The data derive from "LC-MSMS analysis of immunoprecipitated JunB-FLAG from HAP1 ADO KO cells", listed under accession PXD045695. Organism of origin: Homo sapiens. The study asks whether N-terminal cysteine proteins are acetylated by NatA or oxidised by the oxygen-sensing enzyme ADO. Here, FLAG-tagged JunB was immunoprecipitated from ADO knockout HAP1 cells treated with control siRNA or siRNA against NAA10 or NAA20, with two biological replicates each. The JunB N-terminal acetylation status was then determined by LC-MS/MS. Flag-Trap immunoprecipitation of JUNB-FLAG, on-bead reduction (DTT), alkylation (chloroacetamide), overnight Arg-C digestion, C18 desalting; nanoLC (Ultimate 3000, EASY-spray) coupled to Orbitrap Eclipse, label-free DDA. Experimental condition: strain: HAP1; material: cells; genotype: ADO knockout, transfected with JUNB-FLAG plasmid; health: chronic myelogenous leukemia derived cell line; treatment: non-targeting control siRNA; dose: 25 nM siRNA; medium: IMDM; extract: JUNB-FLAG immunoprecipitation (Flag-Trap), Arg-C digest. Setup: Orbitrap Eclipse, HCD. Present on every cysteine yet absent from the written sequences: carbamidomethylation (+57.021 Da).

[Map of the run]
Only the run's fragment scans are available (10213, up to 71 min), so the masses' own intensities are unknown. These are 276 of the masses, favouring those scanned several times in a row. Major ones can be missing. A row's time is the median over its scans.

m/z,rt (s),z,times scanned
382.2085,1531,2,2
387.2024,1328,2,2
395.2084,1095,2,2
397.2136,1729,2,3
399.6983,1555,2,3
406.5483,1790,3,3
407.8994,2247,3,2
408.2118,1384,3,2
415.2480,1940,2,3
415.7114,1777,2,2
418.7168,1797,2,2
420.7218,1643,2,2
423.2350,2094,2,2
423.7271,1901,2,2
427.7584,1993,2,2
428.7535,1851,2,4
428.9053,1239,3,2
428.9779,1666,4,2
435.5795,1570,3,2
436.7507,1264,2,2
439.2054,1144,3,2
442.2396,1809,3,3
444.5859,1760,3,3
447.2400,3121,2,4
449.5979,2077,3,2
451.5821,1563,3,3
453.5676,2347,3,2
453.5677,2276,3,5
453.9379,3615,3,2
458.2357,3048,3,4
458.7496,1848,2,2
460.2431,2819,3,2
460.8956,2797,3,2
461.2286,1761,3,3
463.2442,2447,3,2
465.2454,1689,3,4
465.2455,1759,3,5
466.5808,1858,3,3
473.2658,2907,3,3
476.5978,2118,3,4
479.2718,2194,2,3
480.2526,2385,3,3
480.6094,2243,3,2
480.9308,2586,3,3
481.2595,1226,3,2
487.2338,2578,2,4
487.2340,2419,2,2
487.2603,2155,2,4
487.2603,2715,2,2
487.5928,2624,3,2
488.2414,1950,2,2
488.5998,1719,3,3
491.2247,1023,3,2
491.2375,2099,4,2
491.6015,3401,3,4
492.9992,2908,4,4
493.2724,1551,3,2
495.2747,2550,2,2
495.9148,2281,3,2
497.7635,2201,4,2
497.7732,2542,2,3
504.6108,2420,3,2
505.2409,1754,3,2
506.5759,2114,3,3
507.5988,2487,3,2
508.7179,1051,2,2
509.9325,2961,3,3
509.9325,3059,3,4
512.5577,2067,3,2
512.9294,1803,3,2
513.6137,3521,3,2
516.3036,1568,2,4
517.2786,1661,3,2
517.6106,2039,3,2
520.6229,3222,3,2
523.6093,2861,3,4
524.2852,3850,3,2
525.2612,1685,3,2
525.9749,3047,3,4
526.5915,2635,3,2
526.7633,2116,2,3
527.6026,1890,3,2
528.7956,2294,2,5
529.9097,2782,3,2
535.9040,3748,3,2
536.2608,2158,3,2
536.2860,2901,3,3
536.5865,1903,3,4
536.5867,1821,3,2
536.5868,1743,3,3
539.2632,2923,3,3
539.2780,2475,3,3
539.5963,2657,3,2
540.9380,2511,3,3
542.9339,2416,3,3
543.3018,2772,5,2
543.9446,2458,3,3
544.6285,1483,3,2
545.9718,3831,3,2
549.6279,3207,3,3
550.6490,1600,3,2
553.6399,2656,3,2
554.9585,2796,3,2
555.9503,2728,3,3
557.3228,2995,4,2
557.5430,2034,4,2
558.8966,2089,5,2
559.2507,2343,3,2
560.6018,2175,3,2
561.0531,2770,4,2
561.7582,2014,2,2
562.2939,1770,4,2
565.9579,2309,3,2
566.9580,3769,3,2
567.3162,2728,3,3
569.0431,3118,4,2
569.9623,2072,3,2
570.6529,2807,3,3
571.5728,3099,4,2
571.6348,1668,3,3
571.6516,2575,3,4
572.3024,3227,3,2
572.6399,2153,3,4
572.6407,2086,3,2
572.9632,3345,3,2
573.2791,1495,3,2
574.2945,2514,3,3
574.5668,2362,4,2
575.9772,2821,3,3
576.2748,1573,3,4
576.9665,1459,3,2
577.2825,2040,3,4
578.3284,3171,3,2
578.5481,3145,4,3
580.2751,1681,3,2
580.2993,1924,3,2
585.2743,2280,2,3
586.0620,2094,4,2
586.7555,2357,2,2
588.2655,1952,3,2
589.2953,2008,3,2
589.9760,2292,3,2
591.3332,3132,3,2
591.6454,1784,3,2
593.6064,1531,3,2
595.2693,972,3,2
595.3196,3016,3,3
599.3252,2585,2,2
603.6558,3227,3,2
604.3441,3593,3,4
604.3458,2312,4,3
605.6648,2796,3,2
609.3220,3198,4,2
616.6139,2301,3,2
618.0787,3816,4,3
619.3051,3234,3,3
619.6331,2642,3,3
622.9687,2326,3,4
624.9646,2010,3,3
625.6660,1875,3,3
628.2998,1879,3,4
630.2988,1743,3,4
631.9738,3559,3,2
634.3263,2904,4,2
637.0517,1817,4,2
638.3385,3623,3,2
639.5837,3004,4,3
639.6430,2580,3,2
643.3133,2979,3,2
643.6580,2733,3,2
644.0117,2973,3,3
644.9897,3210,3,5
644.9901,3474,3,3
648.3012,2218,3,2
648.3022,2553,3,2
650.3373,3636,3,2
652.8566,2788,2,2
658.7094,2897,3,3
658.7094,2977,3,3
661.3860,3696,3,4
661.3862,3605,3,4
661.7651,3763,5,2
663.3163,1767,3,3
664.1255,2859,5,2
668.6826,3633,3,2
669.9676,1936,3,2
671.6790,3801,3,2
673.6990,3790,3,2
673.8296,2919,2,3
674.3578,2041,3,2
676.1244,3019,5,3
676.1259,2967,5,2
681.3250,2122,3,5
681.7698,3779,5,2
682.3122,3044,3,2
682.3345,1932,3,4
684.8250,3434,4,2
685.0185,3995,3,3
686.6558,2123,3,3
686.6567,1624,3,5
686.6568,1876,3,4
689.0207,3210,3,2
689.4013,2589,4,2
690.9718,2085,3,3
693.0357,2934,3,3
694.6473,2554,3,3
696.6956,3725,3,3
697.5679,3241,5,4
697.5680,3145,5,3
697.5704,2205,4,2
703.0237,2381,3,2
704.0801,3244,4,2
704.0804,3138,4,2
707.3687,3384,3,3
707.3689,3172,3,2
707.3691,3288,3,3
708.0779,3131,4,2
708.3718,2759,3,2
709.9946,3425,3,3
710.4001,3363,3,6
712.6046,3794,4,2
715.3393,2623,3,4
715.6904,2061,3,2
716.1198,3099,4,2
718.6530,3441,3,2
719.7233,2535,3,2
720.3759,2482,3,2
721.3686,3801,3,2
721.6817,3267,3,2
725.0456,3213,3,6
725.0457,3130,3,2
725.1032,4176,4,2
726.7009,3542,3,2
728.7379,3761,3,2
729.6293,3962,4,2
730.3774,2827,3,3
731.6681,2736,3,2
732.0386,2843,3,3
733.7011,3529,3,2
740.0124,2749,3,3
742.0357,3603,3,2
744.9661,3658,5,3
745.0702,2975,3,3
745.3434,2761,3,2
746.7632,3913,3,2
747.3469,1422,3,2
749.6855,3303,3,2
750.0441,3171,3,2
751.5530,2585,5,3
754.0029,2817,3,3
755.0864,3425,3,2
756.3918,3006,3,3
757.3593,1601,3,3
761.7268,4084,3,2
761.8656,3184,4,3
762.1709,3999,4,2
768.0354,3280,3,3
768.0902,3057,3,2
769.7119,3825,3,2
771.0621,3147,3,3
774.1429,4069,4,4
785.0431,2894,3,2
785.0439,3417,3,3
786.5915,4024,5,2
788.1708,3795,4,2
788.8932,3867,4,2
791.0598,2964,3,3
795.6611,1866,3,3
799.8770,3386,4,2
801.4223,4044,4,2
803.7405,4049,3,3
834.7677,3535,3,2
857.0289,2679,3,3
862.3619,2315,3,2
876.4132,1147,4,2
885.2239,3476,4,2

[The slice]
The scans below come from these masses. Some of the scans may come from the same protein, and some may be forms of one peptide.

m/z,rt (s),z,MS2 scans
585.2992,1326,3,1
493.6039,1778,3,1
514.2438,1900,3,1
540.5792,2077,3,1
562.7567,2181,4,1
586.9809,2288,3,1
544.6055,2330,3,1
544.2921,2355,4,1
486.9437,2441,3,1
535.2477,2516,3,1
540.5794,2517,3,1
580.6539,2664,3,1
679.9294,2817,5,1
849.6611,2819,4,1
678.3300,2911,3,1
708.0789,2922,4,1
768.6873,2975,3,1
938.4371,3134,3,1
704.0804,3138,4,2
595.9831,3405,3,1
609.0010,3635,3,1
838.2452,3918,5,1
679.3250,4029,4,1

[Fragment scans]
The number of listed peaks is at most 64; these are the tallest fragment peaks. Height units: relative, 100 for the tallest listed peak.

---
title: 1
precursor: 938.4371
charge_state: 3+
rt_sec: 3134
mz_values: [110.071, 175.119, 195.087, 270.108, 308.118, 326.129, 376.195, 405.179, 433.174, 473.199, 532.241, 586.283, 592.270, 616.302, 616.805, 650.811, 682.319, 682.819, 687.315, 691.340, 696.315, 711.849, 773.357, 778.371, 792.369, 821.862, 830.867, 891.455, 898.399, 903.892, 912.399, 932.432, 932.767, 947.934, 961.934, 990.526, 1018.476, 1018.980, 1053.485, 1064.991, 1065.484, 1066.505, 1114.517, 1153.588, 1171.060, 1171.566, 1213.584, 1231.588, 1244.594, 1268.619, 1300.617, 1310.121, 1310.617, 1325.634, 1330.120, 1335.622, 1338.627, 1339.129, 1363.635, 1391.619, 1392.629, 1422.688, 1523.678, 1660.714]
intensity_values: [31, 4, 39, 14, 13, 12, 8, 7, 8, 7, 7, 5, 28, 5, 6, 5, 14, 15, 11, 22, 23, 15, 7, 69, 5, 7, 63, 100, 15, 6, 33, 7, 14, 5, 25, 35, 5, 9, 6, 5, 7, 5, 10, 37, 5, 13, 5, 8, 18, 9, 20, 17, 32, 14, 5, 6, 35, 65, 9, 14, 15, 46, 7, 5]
Candidate: HGMFLVRDSSTCPGDYVLSVSENSR (prob. 0.99)
From: Crk-like protein (CRKL, P46109)
Assigned peaks:
175.119 → y1
376.195 → y3
592.270 → y5
691.340 → y6
778.371 → y7
891.455 → y8
990.526 → y9
1153.588 → y10
1268.619 → y11
1325.634 → y12
1422.688 → y13
711.849 → y13++
1064.991 → y19++
1114.517 → y20++
1171.060 → y21++
1244.594 → y22++
1310.121 → y23++
1338.627 → y24++
195.087 → b2
326.129 → b3
473.199 → b4
586.283 → b5
1231.588 → b11
616.302 → b11++
1391.619 → b12
696.315 → b12++
773.357 → b14++
1660.714 → b15
830.867 → b15++
912.399 → b16++
961.934 → b17++
1018.476 → b18++
1330.120 → y24-NH3++
308.118 → b3-H2O
1213.584 → b11-H2O
687.315 → b12-H2O++
821.862 → b15-H2O++
903.892 → b16-NH3++
1053.485 → b19-NH3++
1363.635 → a12
932.432 → precursor-H2O+++
932.767 → precursor-NH3+++
270.108 → int(PGD)
433.174 → int(PGDY)
532.241 → int(PGDYV)
110.071 → imm H
616.805 → b11++ isotope
1018.980 → b18++ isotope
1065.484 → y19++ isotope
1171.566 → y21++ isotope
1310.617 → y23++ isotope
1339.129 → y24++ isotope
1392.629 → b12 isotope

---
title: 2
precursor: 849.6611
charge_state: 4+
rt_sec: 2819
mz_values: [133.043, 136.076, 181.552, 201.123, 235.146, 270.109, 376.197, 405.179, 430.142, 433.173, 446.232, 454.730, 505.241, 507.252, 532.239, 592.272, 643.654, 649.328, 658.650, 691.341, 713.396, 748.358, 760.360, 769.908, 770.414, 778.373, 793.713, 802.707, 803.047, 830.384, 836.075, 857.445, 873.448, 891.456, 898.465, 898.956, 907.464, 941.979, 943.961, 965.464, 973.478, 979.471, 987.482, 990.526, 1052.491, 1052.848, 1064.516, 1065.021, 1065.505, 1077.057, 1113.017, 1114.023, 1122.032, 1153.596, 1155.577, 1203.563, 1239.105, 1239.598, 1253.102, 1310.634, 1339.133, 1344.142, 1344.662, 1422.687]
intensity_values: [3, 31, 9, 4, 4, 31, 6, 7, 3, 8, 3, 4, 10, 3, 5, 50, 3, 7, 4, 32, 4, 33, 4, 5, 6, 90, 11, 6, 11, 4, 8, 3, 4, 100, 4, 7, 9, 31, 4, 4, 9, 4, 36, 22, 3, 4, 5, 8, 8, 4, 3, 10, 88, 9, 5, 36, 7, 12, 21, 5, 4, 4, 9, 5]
Relative to scan 1, this peptide measures about 582.33 Da heavier. Shared peaks include that scan's y3, y5, y6, y7, y8, y9, y10 and y13. Shifted by that mass, divided by the ion's charge: scan 1's b11++ to 907.464 (b16++ here), b12++ to 987.482 (b17++ here), b14++ to 1064.516 (b19++ here), b15++ to 1122.032 (b20++ here), b16++ to 1203.563 (b21++ here).
Candidate: LQGQRHGMFLVRDSSTCPGDYVLSVSENSR (prob. 0.90)
From: Crk-like protein (CRKL, P46109)
Assigned peaks:
376.197 → y3
505.241 → y4
592.272 → y5
691.341 → y6
778.373 → y7
891.456 → y8
446.232 → y8++
990.526 → y9
1153.596 → y10
1422.687 → y13
454.730 → b8++
769.908 → b13++
907.464 → b16++
987.482 → b17++
658.650 → b17+++
1064.516 → b19++
1122.032 → b20++
748.358 → b20+++
1203.563 → b21++
802.707 → b21+++
1253.102 → b22++
760.360 → y7-H2O
873.448 → y8-H2O
898.465 → b16-H2O++
898.956 → b16-NH3++
1113.017 → b20-H2O++
1344.142 → b24-H2O++
201.123 → int(LS)
270.109 → int(PGD)
430.142 → int(CPGD)
433.173 → int(PGDY)
133.043 → imm C(cam)
136.076 → imm Y
770.414 → b13++ isotope
803.047 → b21+++ isotope
1065.021 → b19++ isotope

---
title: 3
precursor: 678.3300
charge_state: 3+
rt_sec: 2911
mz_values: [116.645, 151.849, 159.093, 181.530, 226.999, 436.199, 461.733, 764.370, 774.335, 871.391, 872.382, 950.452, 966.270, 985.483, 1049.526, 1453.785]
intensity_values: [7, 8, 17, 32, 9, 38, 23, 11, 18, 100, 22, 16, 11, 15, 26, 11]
Candidate: LGLHDNNWVLPCNGPGGGR (prob. 0.90)
From: F-box only protein 46 (FBXO46, Q6PJ61)
Assigned peaks:
774.335 → y8
871.391 → y9
436.199 → y9++
764.370 → b7
950.452 → b8
1049.526 → b9
159.093 → imm W

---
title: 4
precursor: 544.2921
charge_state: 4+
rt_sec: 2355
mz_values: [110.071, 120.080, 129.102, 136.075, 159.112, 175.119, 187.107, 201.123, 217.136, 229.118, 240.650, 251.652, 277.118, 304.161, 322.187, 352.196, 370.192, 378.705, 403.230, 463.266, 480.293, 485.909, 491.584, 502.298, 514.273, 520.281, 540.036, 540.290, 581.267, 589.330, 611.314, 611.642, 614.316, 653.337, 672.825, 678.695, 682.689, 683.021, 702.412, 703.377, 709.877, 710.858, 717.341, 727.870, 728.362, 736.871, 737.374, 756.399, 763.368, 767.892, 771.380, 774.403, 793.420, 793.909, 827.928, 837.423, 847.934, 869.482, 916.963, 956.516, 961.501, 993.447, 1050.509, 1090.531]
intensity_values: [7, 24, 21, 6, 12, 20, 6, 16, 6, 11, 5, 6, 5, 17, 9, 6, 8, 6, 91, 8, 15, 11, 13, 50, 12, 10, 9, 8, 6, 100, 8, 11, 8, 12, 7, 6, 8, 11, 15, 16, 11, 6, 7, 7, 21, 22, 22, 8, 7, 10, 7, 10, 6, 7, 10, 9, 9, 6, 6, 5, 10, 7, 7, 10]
Candidate: KTLHFEISKEGSDLSVVER (prob. 0.99)
From: Inhibin beta A chain (INHBA, P08476)
Assigned peaks:
175.119 → y1
304.161 → y2
403.230 → y3
502.298 → y4
251.652 → y4++
589.330 → y5
702.412 → y6
961.501 → y9
1090.531 → y10
653.337 → y12++
709.877 → y13++
774.403 → y14++
847.934 → y15++
611.314 → y16+++
682.689 → y18+++
480.293 → b4
240.650 → b4++
756.399 → b6
378.705 → b6++
869.482 → b7
956.516 → b8
736.871 → b13++
491.584 → b13+++
793.420 → b14++
463.266 → b4-NH3
370.192 → b6-NH3++
727.870 → b13-H2O++
728.362 → b13-NH3++
827.928 → b15-H2O++
540.036 → precursor-NH3++++
159.112 → int(SV-CO)
187.107 → int(SV)
201.123 → int(IS)
229.118 → int(DL)
277.118 → int(FE)
352.196 → int(TLH)
110.071 → imm H
120.080 → imm F
540.290 → precursor-NH3++++ isotope
683.021 → y18+++ isotope
737.374 → b13++ isotope

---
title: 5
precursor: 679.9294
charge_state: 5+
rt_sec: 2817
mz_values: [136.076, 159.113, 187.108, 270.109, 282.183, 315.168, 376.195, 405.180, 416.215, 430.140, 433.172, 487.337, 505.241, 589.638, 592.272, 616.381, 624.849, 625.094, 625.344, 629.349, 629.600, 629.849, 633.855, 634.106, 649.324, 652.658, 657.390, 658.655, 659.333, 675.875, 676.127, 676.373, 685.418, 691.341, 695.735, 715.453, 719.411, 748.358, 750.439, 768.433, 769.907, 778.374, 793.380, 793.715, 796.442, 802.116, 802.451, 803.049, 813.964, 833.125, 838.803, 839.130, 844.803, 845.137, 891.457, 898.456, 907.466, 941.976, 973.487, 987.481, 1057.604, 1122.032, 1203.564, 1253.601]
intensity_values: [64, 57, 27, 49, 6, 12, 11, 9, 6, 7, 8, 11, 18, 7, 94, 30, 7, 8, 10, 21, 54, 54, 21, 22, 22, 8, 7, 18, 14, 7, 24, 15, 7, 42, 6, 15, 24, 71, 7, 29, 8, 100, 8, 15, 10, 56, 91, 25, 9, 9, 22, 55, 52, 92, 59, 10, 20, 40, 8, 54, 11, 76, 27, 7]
Same neutral mass as scan 2, in a different charge state and at about the same time. Recurring here: scan 2's b20+++, b21++, y3, y4, y5, y6, y7 and y8.
Candidate: LQGQRHGMFLVRDSSTCPGDYVLSVSENSR (prob. 0.90)
From: Crk-like protein (CRKL, P46109)
Assigned peaks:
376.195 → y3
505.241 → y4
592.272 → y5
691.341 → y6
778.374 → y7
891.457 → y8
769.907 → b13++
907.466 → b16++
987.481 → b17++
658.655 → b17+++
1122.032 → b20++
748.358 → b20+++
1203.564 → b21++
625.344 → b11-H2O++
898.456 → b16-H2O++
270.109 → int(PGD)
430.140 → int(CPGD)
433.172 → int(PGDY)
136.076 → imm Y

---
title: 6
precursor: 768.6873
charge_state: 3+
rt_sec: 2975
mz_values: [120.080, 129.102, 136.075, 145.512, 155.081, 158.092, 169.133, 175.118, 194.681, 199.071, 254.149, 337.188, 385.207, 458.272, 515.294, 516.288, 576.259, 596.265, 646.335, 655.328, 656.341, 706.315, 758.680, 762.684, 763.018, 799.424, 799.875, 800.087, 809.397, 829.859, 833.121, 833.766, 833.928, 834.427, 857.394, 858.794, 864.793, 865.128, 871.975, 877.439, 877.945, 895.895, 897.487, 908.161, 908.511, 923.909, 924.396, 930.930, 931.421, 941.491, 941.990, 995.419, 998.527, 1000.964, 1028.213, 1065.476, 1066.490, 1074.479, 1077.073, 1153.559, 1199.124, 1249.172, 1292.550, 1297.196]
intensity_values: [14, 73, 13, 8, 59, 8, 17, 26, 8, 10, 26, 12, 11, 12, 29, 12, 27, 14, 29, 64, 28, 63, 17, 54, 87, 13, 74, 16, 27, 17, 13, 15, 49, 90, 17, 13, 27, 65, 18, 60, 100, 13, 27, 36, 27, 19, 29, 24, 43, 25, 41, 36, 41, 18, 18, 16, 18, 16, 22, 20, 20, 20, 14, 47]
Candidate: (+42.01)-SSARFDSSDRSAWYMGPVSR (prob. 0.99)
From: Crk-like protein (CRKL, P46109)
Assigned peaks:
175.118 → y1
458.272 → y4
515.294 → y5
646.335 → y6
809.397 → y7
1153.559 → y10
655.328 → y11++
799.875 → y14++
857.394 → y15++
930.930 → y16++
706.315 → b6
995.419 → b9
576.259 → b10++
829.859 → b14++
923.909 → b16++
1065.476 → b19++
158.092 → y1-NH3
199.071 → b2-H2O
1292.550 → b12-NH3
762.684 → precursor-H2O+++
763.018 → precursor-NH3+++
254.149 → int(GPV)
120.080 → imm F
136.075 → imm Y

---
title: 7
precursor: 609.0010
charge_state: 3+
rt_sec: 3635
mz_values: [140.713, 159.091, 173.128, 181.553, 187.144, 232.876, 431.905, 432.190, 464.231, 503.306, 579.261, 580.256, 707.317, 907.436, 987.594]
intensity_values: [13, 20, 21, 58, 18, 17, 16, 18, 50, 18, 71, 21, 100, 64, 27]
Candidate: LTKTFLTLSLQDMASR (prob. 0.90)
From: COP9 signalosome complex subunit 3 (COPS3, Q9UNS2)
Assigned peaks:
464.231 → y4
579.261 → y5
707.317 → y6
907.436 → y8
503.306 → b9++
987.594 → b9-H2O
187.144 → a2

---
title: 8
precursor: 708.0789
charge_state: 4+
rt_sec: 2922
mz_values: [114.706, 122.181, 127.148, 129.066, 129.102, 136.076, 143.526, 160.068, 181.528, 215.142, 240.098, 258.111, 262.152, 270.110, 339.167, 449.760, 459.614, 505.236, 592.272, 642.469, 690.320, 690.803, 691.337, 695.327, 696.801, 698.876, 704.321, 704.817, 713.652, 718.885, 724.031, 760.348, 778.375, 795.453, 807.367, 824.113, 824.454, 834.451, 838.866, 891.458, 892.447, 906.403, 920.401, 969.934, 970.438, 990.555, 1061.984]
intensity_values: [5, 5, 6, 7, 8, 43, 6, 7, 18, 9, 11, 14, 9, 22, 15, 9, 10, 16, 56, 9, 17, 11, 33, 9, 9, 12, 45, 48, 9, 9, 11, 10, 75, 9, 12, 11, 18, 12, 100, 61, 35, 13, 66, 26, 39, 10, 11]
Against scan 1, this peptide measures about 16.00 Da heavier. The peaks in common include that scan's y5, y6, y7 and y8. Moved by the same mass, divided by the ion's charge: that scan's b12++ to 704.321, b15++ to 838.866, b16++ to 920.401, b17++ to 969.934.
Candidate: HGM(+15.99)FLVRDSSTCPGDYVLSVSENSR (prob. 0.90)
From: Crk-like protein (CRKL, P46109)
Assigned peaks:
262.152 → y2
505.236 → y4
592.272 → y5
691.337 → y6
778.375 → y7
891.458 → y8
704.321 → b12++
838.866 → b15++
920.401 → b16++
969.934 → b17++
713.652 → b19+++
270.110 → int(PGD)
136.076 → imm Y
704.817 → b12++ isotope
970.438 → b17++ isotope

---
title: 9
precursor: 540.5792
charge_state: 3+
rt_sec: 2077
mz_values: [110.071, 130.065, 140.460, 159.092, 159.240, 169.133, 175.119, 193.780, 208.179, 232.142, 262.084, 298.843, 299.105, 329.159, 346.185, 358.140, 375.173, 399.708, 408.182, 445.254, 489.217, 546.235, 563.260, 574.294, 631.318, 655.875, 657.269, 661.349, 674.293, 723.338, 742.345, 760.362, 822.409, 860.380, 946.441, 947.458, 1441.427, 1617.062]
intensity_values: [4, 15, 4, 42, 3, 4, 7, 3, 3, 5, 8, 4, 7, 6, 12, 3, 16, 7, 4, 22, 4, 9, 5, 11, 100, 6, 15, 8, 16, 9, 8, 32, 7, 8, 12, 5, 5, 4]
Candidate: M(+15.99)NINGQWEGEVNGR (prob. 0.99)
From: Crk-like protein (CRKL, P46109)
Assigned peaks:
175.119 → y1
232.142 → y2
346.185 → y3
445.254 → y4
574.294 → y5
631.318 → y6
760.362 → y7
946.441 → y8
262.084 → b2
375.173 → b3
489.217 → b4
546.235 → b5
674.293 → b6
860.380 → b7
329.159 → y3-NH3
742.345 → y7-H2O
358.140 → b3-NH3
657.269 → b6-NH3
159.092 → imm W

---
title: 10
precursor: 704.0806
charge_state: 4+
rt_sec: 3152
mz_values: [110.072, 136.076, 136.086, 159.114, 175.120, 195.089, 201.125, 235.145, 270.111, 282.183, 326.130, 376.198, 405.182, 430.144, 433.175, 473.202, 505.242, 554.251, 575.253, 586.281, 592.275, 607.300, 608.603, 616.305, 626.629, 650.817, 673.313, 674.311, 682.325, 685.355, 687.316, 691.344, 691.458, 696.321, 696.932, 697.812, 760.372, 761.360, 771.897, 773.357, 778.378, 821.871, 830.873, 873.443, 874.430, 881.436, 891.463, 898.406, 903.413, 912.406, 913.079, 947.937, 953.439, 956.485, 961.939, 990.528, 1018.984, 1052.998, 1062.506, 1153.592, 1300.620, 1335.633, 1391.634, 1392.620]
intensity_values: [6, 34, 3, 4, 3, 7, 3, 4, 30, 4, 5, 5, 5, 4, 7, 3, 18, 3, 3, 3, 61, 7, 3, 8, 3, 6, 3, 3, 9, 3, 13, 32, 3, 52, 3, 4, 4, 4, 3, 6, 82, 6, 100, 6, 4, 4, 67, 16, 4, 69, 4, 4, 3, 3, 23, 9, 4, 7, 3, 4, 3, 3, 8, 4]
Same neutral mass as scan 1, in a different charge state and at about the same time. Shared peaks include that scan's y1, y3, y5, y6, y7, y8, y9 and y10.
Candidate: HGMFLVRDSSTCPGDYVLSVSENSR (prob. 0.99)
From: Crk-like protein (CRKL, P46109)
Assigned peaks:
175.120 → y1
376.198 → y3
505.242 → y4
592.275 → y5
691.344 → y6
778.378 → y7
891.463 → y8
990.528 → y9
1153.592 → y10
195.089 → b2
326.130 → b3
473.202 → b4
586.281 → b5
685.355 → b6
956.485 → b8
616.305 → b11++
1391.634 → b12
696.321 → b12++
773.357 → b14++
830.873 → b15++
554.251 → b15+++
912.406 → b16++
608.603 → b16+++
961.939 → b17++
575.253 → y5-NH3
674.311 → y6-NH3
760.372 → y7-H2O
873.443 → y8-H2O
874.430 → y8-NH3
607.300 → b11-H2O++
687.316 → b12-H2O++
821.871 → b15-H2O++
1052.998 → b19-H2O++
201.125 → int(LS)
270.111 → int(PGD)
430.144 → int(CPGD)
433.175 → int(PGDY)
110.072 → imm H
136.076 → imm Y

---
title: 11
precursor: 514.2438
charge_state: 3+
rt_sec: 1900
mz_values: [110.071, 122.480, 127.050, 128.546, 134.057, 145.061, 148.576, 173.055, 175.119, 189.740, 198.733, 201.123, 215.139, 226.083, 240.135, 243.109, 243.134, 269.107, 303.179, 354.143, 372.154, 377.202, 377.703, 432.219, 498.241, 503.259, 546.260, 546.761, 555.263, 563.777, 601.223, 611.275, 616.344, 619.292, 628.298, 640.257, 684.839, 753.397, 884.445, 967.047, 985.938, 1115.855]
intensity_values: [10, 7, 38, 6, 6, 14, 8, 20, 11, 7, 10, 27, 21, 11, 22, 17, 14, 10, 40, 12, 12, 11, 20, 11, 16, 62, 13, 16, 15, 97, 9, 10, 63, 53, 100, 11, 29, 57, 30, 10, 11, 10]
Candidate: GDLENQMHIAEQR (prob. 0.99)
From: E3 ubiquitin-protein ligase ARIH2 (ARIH2, O95376)
Assigned peaks:
175.119 → y1
303.179 → y2
432.219 → y3
503.259 → y4
616.344 → y5
753.397 → y6
377.202 → y6++
884.445 → y7
563.777 → y9++
628.298 → y10++
684.839 → y11++
173.055 → b2
555.263 → b10++
498.241 → y8-NH3++
619.292 → y10-H2O++
640.257 → b6-NH3
546.260 → b10-H2O++
611.275 → b11-NH3++
145.061 → a2
215.139 → int(LE-CO)
243.109 → int(NQ)
243.134 → int(LE)
269.107 → int(MH)
354.143 → int(ENQ-H2O)
372.154 → int(ENQ)
110.071 → imm H
546.761 → b10-H2O++ isotope

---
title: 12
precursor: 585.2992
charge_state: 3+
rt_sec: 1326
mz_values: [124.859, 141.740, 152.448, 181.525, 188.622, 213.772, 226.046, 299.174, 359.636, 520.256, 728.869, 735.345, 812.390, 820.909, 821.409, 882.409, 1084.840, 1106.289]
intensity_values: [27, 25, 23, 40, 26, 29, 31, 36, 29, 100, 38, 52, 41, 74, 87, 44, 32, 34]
Candidate: IGQTGTKSVFSQSGNSR (prob. 0.90)
From: Cell division cycle protein 27 homolog (CDC27, P30260)
Assigned peaks:
520.256 → y5
735.345 → y7
882.409 → y8
820.909 → y16++
299.174 → b3
812.390 → y16-NH3++
821.409 → y16++ isotope

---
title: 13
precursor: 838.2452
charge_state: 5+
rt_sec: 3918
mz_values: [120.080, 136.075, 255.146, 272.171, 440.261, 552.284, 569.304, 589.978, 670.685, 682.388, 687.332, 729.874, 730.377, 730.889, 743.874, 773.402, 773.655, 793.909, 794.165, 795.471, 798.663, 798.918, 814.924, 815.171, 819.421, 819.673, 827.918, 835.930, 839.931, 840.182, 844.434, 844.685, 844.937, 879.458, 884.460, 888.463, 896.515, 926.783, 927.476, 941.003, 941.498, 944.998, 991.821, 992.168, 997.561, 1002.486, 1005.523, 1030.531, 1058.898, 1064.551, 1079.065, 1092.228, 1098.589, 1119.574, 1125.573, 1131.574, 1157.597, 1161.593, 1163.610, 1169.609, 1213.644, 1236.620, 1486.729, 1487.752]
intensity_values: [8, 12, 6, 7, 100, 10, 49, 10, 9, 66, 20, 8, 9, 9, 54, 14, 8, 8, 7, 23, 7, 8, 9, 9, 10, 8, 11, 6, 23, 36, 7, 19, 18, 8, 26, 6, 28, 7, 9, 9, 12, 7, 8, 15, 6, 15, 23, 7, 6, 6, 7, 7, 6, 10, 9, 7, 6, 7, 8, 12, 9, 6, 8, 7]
Candidate: RFKIGDQEFDHLPALLEFYKIHYLDTTTLIEPAPR (prob. 0.99)
From: Crk-like protein (CRKL, P46109)
Assigned peaks:
272.171 → y2
440.261 → y4
569.304 → y5
682.388 → y6
795.471 → y7
896.515 → y8
997.561 → y9
1213.644 → y11
1157.597 → y29+++
687.332 → b11++
1486.729 → b12
743.874 → b12++
827.918 → b14++
552.284 → b14+++
884.460 → b15++
589.978 → b15+++
941.003 → b16++
1005.523 → b17++
670.685 → b17+++
1079.065 → b18++
1030.531 → b25+++
1131.574 → b28+++
255.146 → y2-NH3
120.080 → imm F
136.075 → imm Y
941.498 → b16++ isotope

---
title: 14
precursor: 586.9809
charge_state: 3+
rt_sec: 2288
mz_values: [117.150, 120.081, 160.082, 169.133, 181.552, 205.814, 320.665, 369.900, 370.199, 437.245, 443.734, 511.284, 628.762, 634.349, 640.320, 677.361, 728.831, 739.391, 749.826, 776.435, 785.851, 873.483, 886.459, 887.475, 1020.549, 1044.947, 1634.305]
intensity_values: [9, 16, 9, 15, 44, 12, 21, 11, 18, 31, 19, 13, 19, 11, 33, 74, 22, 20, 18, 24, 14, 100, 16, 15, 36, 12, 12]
Candidate: KSTWHVFPVSSSIQR (prob. 0.90)
From: Inhibin beta A chain (INHBA, P08476)
Assigned peaks:
677.361 → y6
776.435 → y7
873.483 → y8
437.245 → y8++
1020.549 → y9
640.320 → b5
320.665 → b5++
739.391 → b6
370.199 → b6++
886.459 → b7
443.734 → b7++
120.081 → imm F

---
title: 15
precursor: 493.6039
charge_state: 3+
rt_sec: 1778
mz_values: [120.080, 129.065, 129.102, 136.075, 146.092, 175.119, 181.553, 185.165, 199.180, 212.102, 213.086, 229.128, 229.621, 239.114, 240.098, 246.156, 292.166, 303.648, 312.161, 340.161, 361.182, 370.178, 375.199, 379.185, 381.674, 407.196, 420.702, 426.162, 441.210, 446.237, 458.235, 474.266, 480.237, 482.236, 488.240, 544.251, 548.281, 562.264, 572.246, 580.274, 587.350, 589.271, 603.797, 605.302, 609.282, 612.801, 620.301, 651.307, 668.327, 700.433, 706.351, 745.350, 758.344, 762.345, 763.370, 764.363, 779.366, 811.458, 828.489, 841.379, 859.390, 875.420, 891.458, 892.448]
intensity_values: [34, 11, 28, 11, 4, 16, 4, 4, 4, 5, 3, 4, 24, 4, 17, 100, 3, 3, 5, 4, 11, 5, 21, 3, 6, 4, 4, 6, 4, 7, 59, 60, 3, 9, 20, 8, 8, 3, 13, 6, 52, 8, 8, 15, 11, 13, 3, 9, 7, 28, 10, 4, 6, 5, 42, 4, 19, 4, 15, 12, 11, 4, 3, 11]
Candidate: YKSNSAQLLVEAR (prob. 0.99)
From: E3 ubiquitin-protein ligase ARIH2 (ARIH2, O95376)
Assigned peaks:
175.119 → y1
246.156 → y2
375.199 → y3
474.266 → y4
587.350 → y5
700.433 → y6
828.489 → y7
292.166 → b2
580.274 → b5
651.307 → b6
779.366 → b7
892.448 → b8
229.128 → y2-NH3
811.458 → y7-NH3
361.182 → b3-H2O
562.264 → b5-H2O
762.345 → b7-NH3
381.674 → b7-NH3++
875.420 → b8-NH3
136.075 → imm Y
Likely also present: QQEGFKGTFPDAR (3+, m/z 494.24): y4 458.235, y5 605.302, y6 706.351, y7 763.370

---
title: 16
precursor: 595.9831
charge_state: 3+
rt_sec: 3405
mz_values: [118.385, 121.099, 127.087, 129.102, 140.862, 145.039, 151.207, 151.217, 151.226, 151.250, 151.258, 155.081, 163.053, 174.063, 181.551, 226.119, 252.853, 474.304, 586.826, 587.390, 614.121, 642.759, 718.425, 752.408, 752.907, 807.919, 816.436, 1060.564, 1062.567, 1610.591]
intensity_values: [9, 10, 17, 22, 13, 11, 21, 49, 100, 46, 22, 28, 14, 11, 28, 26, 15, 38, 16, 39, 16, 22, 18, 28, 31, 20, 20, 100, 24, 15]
Candidate: GPQSLDKPMNMLSVLR (prob. 0.90)
From: Zinc finger protein 536 (ZNF536, O15090)
Assigned peaks:
474.304 → y4
587.390 → y5
718.425 → y6
1060.564 → y9
752.408 → y13++
816.436 → y14++
155.081 → b2
807.919 → y14-NH3++
127.087 → a2
752.907 → y13++ isotope

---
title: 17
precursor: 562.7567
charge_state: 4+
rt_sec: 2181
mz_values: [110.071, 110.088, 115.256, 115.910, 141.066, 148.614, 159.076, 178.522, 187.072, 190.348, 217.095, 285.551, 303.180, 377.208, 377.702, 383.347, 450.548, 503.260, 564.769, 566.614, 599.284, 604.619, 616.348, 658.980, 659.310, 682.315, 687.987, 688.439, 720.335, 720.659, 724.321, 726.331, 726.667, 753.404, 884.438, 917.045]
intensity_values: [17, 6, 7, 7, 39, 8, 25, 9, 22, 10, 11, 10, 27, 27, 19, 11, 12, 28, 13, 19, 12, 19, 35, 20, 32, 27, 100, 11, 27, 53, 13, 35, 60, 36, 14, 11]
Compared with scan 11, the neutral mass is about 707.29 Da heavier. Shared peaks include scan 11's y2, y4, y5, y6, y6++ and y7.
Candidate: ADSYDRGDLENQMHIAEQR (prob. 0.99)
From: E3 ubiquitin-protein ligase ARIH2 (ARIH2, O95376)
Assigned peaks:
303.180 → y2
503.260 → y4
616.348 → y5
753.404 → y6
377.208 → y6++
884.438 → y7
604.619 → y15+++
658.980 → y16+++
687.987 → y17+++
726.331 → y18+++
187.072 → b2
159.076 → a2
110.071 → imm H
659.310 → y16+++ isotope
726.667 → y18+++ isotope

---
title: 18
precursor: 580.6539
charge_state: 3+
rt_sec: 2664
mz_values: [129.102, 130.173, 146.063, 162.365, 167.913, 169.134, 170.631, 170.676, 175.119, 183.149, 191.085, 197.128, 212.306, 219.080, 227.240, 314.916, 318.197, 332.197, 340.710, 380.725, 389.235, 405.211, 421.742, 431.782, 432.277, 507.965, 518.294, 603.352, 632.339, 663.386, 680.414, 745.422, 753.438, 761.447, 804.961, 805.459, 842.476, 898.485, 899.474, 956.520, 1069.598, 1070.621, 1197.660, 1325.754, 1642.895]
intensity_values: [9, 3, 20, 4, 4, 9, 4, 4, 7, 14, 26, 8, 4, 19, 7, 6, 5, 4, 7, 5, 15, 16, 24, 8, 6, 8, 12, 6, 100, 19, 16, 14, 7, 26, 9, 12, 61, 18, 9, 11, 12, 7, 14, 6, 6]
Candidate: MSPVKQLNPINLTER (prob. 0.99)
From: RNA 3'-terminal phosphate cyclase (RTCA, O00442)
Assigned peaks:
175.119 → y1
405.211 → y3
518.294 → y4
632.339 → y5
745.422 → y6
842.476 → y7
421.742 → y7++
956.520 → y8
1069.598 → y9
1197.660 → y10
1325.754 → y11
663.386 → y11++
761.447 → y13++
507.965 → y13+++
804.961 → y14++
219.080 → b2
898.485 → b8
191.085 → a2
169.134 → int(PV-CO)
197.128 → int(PV)
680.414 → int(PVKQLN)
805.459 → y14++ isotope

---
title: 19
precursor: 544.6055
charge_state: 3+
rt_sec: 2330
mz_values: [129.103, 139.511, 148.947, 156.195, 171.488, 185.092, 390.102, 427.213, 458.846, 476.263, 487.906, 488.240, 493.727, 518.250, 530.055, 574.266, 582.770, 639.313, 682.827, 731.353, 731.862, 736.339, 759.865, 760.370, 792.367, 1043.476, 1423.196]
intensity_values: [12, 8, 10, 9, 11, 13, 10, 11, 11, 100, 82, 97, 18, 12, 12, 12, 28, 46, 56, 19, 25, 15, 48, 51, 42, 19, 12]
Candidate: LGPSIEDKGSGDPFGR (prob. 0.99)
From: EH domain-binding protein 1-like protein 1 (EHBP1L1, Q8N3D4)
Assigned peaks:
476.263 → y4
792.367 → y8
518.250 → y10++
582.770 → y11++
639.313 → y12++
682.827 → y13++
731.353 → y14++
487.906 → y14+++
759.865 → y15++
574.266 → y5-NH3
185.092 → int(PS)
488.240 → y14+++ isotope
760.370 → y15++ isotope

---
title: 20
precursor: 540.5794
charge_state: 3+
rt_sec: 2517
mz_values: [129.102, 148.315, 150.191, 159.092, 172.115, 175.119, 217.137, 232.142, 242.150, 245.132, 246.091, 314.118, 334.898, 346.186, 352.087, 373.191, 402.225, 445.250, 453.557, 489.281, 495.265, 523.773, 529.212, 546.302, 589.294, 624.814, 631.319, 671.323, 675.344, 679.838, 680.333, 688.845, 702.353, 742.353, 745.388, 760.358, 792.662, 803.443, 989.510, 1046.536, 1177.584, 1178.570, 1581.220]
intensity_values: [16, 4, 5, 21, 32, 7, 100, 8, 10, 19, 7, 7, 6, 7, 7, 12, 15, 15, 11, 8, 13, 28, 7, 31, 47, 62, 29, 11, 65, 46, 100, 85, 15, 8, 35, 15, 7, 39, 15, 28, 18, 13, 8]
The same precursor as scan 9, but 7 min later. The peaks in common include scan 9's y1, y2, y3, y4, y6 and y7.
Candidate: M(+15.99)NINGQWEGEVNGR (prob. 0.95)
From: Crk-like protein (CRKL, P46109)
Assigned peaks:
175.119 → y1
232.142 → y2
346.186 → y3
445.250 → y4
631.319 → y6
760.358 → y7
679.838 → y12++
453.557 → y12+++
742.353 → y7-H2O
671.323 → y12-NH3++
529.212 → b5-NH3
159.092 → imm W
Likely also present: MLQAMGWKEGSGLGR (3+, m/z 540.94): b2 245.132, b3 373.191, y5 489.281, y6 546.302, y7 675.344, y8 803.443, y10 1046.536, y11 1177.584

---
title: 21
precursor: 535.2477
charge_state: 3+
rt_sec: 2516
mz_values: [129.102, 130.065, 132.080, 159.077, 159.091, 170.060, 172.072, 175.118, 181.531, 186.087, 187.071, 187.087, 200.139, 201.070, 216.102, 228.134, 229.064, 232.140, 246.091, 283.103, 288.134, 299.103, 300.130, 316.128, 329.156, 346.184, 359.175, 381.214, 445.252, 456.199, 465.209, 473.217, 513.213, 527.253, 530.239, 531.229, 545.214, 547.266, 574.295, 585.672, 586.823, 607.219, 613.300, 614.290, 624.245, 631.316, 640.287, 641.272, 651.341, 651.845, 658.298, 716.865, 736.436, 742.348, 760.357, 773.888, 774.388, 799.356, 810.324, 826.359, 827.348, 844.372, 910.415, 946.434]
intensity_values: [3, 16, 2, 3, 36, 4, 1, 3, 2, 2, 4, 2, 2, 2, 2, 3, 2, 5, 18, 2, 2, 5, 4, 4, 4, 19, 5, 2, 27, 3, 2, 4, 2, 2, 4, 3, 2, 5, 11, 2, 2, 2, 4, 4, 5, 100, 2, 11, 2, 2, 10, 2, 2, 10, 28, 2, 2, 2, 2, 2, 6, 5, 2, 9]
Relative to scan 9, the neutral mass is about 15.99 Da lighter. Recurring here: scan 9's y1, y2, y3, y4, y5, y6, y7 and y8. Shifted by that mass: that scan's b2 to 246.091, b3 to 359.175, b4 to 473.217, b5 to 530.239, b6 to 658.298.
Candidate: MNINGQWEGEVNGR (prob. 0.99)
From: Crk-like protein (CRKL, P46109)
Assigned peaks:
175.118 → y1
232.140 → y2
346.184 → y3
445.252 → y4
574.295 → y5
631.316 → y6
760.357 → y7
946.434 → y8
246.091 → b2
359.175 → b3
473.217 → b4
530.239 → b5
658.298 → b6
844.372 → b7
329.156 → y3-NH3
613.300 → y6-H2O
614.290 → y6-NH3
742.348 → y7-H2O
465.209 → y8-NH3++
229.064 → b2-NH3
513.213 → b5-NH3
640.287 → b6-H2O
641.272 → b6-NH3
826.359 → b7-H2O
827.348 → b7-NH3
159.077 → int(EG-CO)
172.072 → int(NG)
186.087 → int(GQ)
187.071 → int(EG)
200.139 → int(NI-CO)
228.134 → int(NI)
288.134 → int(WE-CO)
300.130 → int(NGQ)
316.128 → int(WE)
159.091 → imm W

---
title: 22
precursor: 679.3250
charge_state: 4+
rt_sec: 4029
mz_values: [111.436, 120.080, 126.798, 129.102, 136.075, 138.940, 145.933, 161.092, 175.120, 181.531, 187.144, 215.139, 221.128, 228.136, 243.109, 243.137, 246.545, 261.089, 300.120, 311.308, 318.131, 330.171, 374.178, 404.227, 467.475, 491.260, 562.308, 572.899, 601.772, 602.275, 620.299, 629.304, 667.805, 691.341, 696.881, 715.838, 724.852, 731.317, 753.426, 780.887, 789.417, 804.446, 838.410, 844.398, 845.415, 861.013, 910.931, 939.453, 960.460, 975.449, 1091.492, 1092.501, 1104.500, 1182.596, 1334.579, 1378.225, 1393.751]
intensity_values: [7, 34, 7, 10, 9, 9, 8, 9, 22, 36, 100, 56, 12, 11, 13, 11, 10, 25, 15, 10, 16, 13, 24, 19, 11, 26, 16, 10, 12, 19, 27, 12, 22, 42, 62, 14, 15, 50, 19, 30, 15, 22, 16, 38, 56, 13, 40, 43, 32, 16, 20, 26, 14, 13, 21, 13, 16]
Candidate: RAEMNELMEQTSEIITFAESGTAR (prob. 0.99)
From: Inhibin beta A chain (INHBA, P08476)
Assigned peaks:
175.120 → y1
404.227 → y4
491.260 → y5
620.299 → y6
691.341 → y7
838.410 → y8
939.453 → y9
602.275 → b5
731.317 → b6
844.398 → b7
975.449 → b8
300.120 → int(TSE-H2O)
318.131 → int(TSE)
374.178 → int(ELM)
120.080 → imm F

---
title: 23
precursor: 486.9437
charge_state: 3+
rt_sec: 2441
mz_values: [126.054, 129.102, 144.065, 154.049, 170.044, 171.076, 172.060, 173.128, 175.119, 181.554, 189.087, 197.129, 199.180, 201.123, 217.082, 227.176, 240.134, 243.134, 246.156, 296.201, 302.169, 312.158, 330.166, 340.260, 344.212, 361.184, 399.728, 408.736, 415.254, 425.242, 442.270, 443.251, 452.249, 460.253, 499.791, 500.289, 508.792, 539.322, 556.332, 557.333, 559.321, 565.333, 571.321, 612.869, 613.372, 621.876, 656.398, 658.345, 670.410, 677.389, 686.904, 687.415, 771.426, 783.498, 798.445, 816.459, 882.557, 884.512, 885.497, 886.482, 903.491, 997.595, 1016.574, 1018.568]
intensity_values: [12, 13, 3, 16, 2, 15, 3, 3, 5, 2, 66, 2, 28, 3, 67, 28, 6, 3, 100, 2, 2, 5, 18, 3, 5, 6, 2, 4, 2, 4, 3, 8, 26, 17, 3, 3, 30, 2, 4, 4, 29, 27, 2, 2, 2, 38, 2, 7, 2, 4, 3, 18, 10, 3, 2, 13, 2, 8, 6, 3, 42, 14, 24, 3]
Candidate: SELLLSEKVVDAR (prob. 0.99)
From: Inhibin beta A chain (INHBA, P08476)
Assigned peaks:
175.119 → y1
246.156 → y2
361.184 → y3
460.253 → y4
559.321 → y5
687.415 → y6
344.212 → y6++
816.459 → y7
408.736 → y7++
903.491 → y8
452.249 → y8++
1016.574 → y9
508.792 → y9++
565.333 → y10++
621.876 → y11++
217.082 → b2
330.166 → b3
443.251 → b4
556.332 → b5
500.289 → b9++
798.445 → y7-H2O
399.728 → y7-H2O++
499.791 → y9-H2O++
612.869 → y11-H2O++
677.389 → y12-H2O++
312.158 → b3-H2O
425.242 → b4-H2O
189.087 → a2
302.169 → a3
415.254 → a4
173.128 → int(LS-CO)
199.180 → int(LL-CO)
201.123 → int(LS)
227.176 → int(LL)
243.134 → int(EL)
340.260 → int(LLL)
442.270 → int(KVVD)
613.372 → y11-H2O++ isotope

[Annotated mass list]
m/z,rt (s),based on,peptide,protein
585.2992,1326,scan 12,IGQTGTKSVFSQSGNSR,CDC27
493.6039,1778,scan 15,YKSNSAQLLVEAR,ARIH2
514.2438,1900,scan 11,GDLENQMHIAEQR,ARIH2
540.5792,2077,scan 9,M(+15.99)NINGQWEGEVNGR,CRKL
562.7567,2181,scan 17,ADSYDRGDLENQMHIAEQR,ARIH2
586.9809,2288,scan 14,KSTWHVFPVSSSIQR,INHBA
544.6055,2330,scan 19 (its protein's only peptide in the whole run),LGPSIEDKGSGDPFGR,EHBP1L1 (rests on one peptide)
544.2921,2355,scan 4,KTLHFEISKEGSDLSVVER,INHBA
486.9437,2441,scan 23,SELLLSEKVVDAR,INHBA
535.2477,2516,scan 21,MNINGQWEGEVNGR,CRKL
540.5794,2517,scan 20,M(+15.99)NINGQWEGEVNGR,CRKL
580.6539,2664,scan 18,MSPVKQLNPINLTER,RTCA
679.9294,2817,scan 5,LQGQRHGMFLVRDSSTCPGDYVLSVSENSR,CRKL
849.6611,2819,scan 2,LQGQRHGMFLVRDSSTCPGDYVLSVSENSR,CRKL
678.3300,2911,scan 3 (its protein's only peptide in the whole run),LGLHDNNWVLPCNGPGGGR,FBXO46 (rests on one peptide)
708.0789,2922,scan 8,HGM(+15.99)FLVRDSSTCPGDYVLSVSENSR,CRKL
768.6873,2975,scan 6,(+42.01)-SSARFDSSDRSAWYMGPVSR,CRKL
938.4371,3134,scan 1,HGMFLVRDSSTCPGDYVLSVSENSR,CRKL
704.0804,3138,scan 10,HGMFLVRDSSTCPGDYVLSVSENSR,CRKL
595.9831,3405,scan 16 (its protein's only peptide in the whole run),GPQSLDKPMNMLSVLR,ZNF536 (rests on one peptide)
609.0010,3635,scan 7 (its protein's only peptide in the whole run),LTKTFLTLSLQDMASR,COPS3 (rests on one peptide)
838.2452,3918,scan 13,RFKIGDQEFDHLPALLEFYKIHYLDTTTLIEPAPR,CRKL
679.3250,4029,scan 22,RAEMNELMEQTSEIITFAESGTAR,INHBA

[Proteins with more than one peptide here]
- Scans 1, 2, 5, 6, 8, 9, 10, 13, 20 and 21: 5 peptides of Crk-like protein (CRKL, P46109). These scans cover residues 2-21, 28-57, 70-104 and 269-282 of its 303 residues.
- Scans 4, 14, 22 and 23: 4 peptides of Inhibin beta A chain (INHBA, P08476). These scans cover residues 110-152 and 202-229 of its 426 residues.
- Scans 11, 15 and 17: 3 peptides of E3 ubiquitin-protein ligase ARIH2 (ARIH2, O95376). These scans cover residues 109-121 and 464-482 of its 493 residues.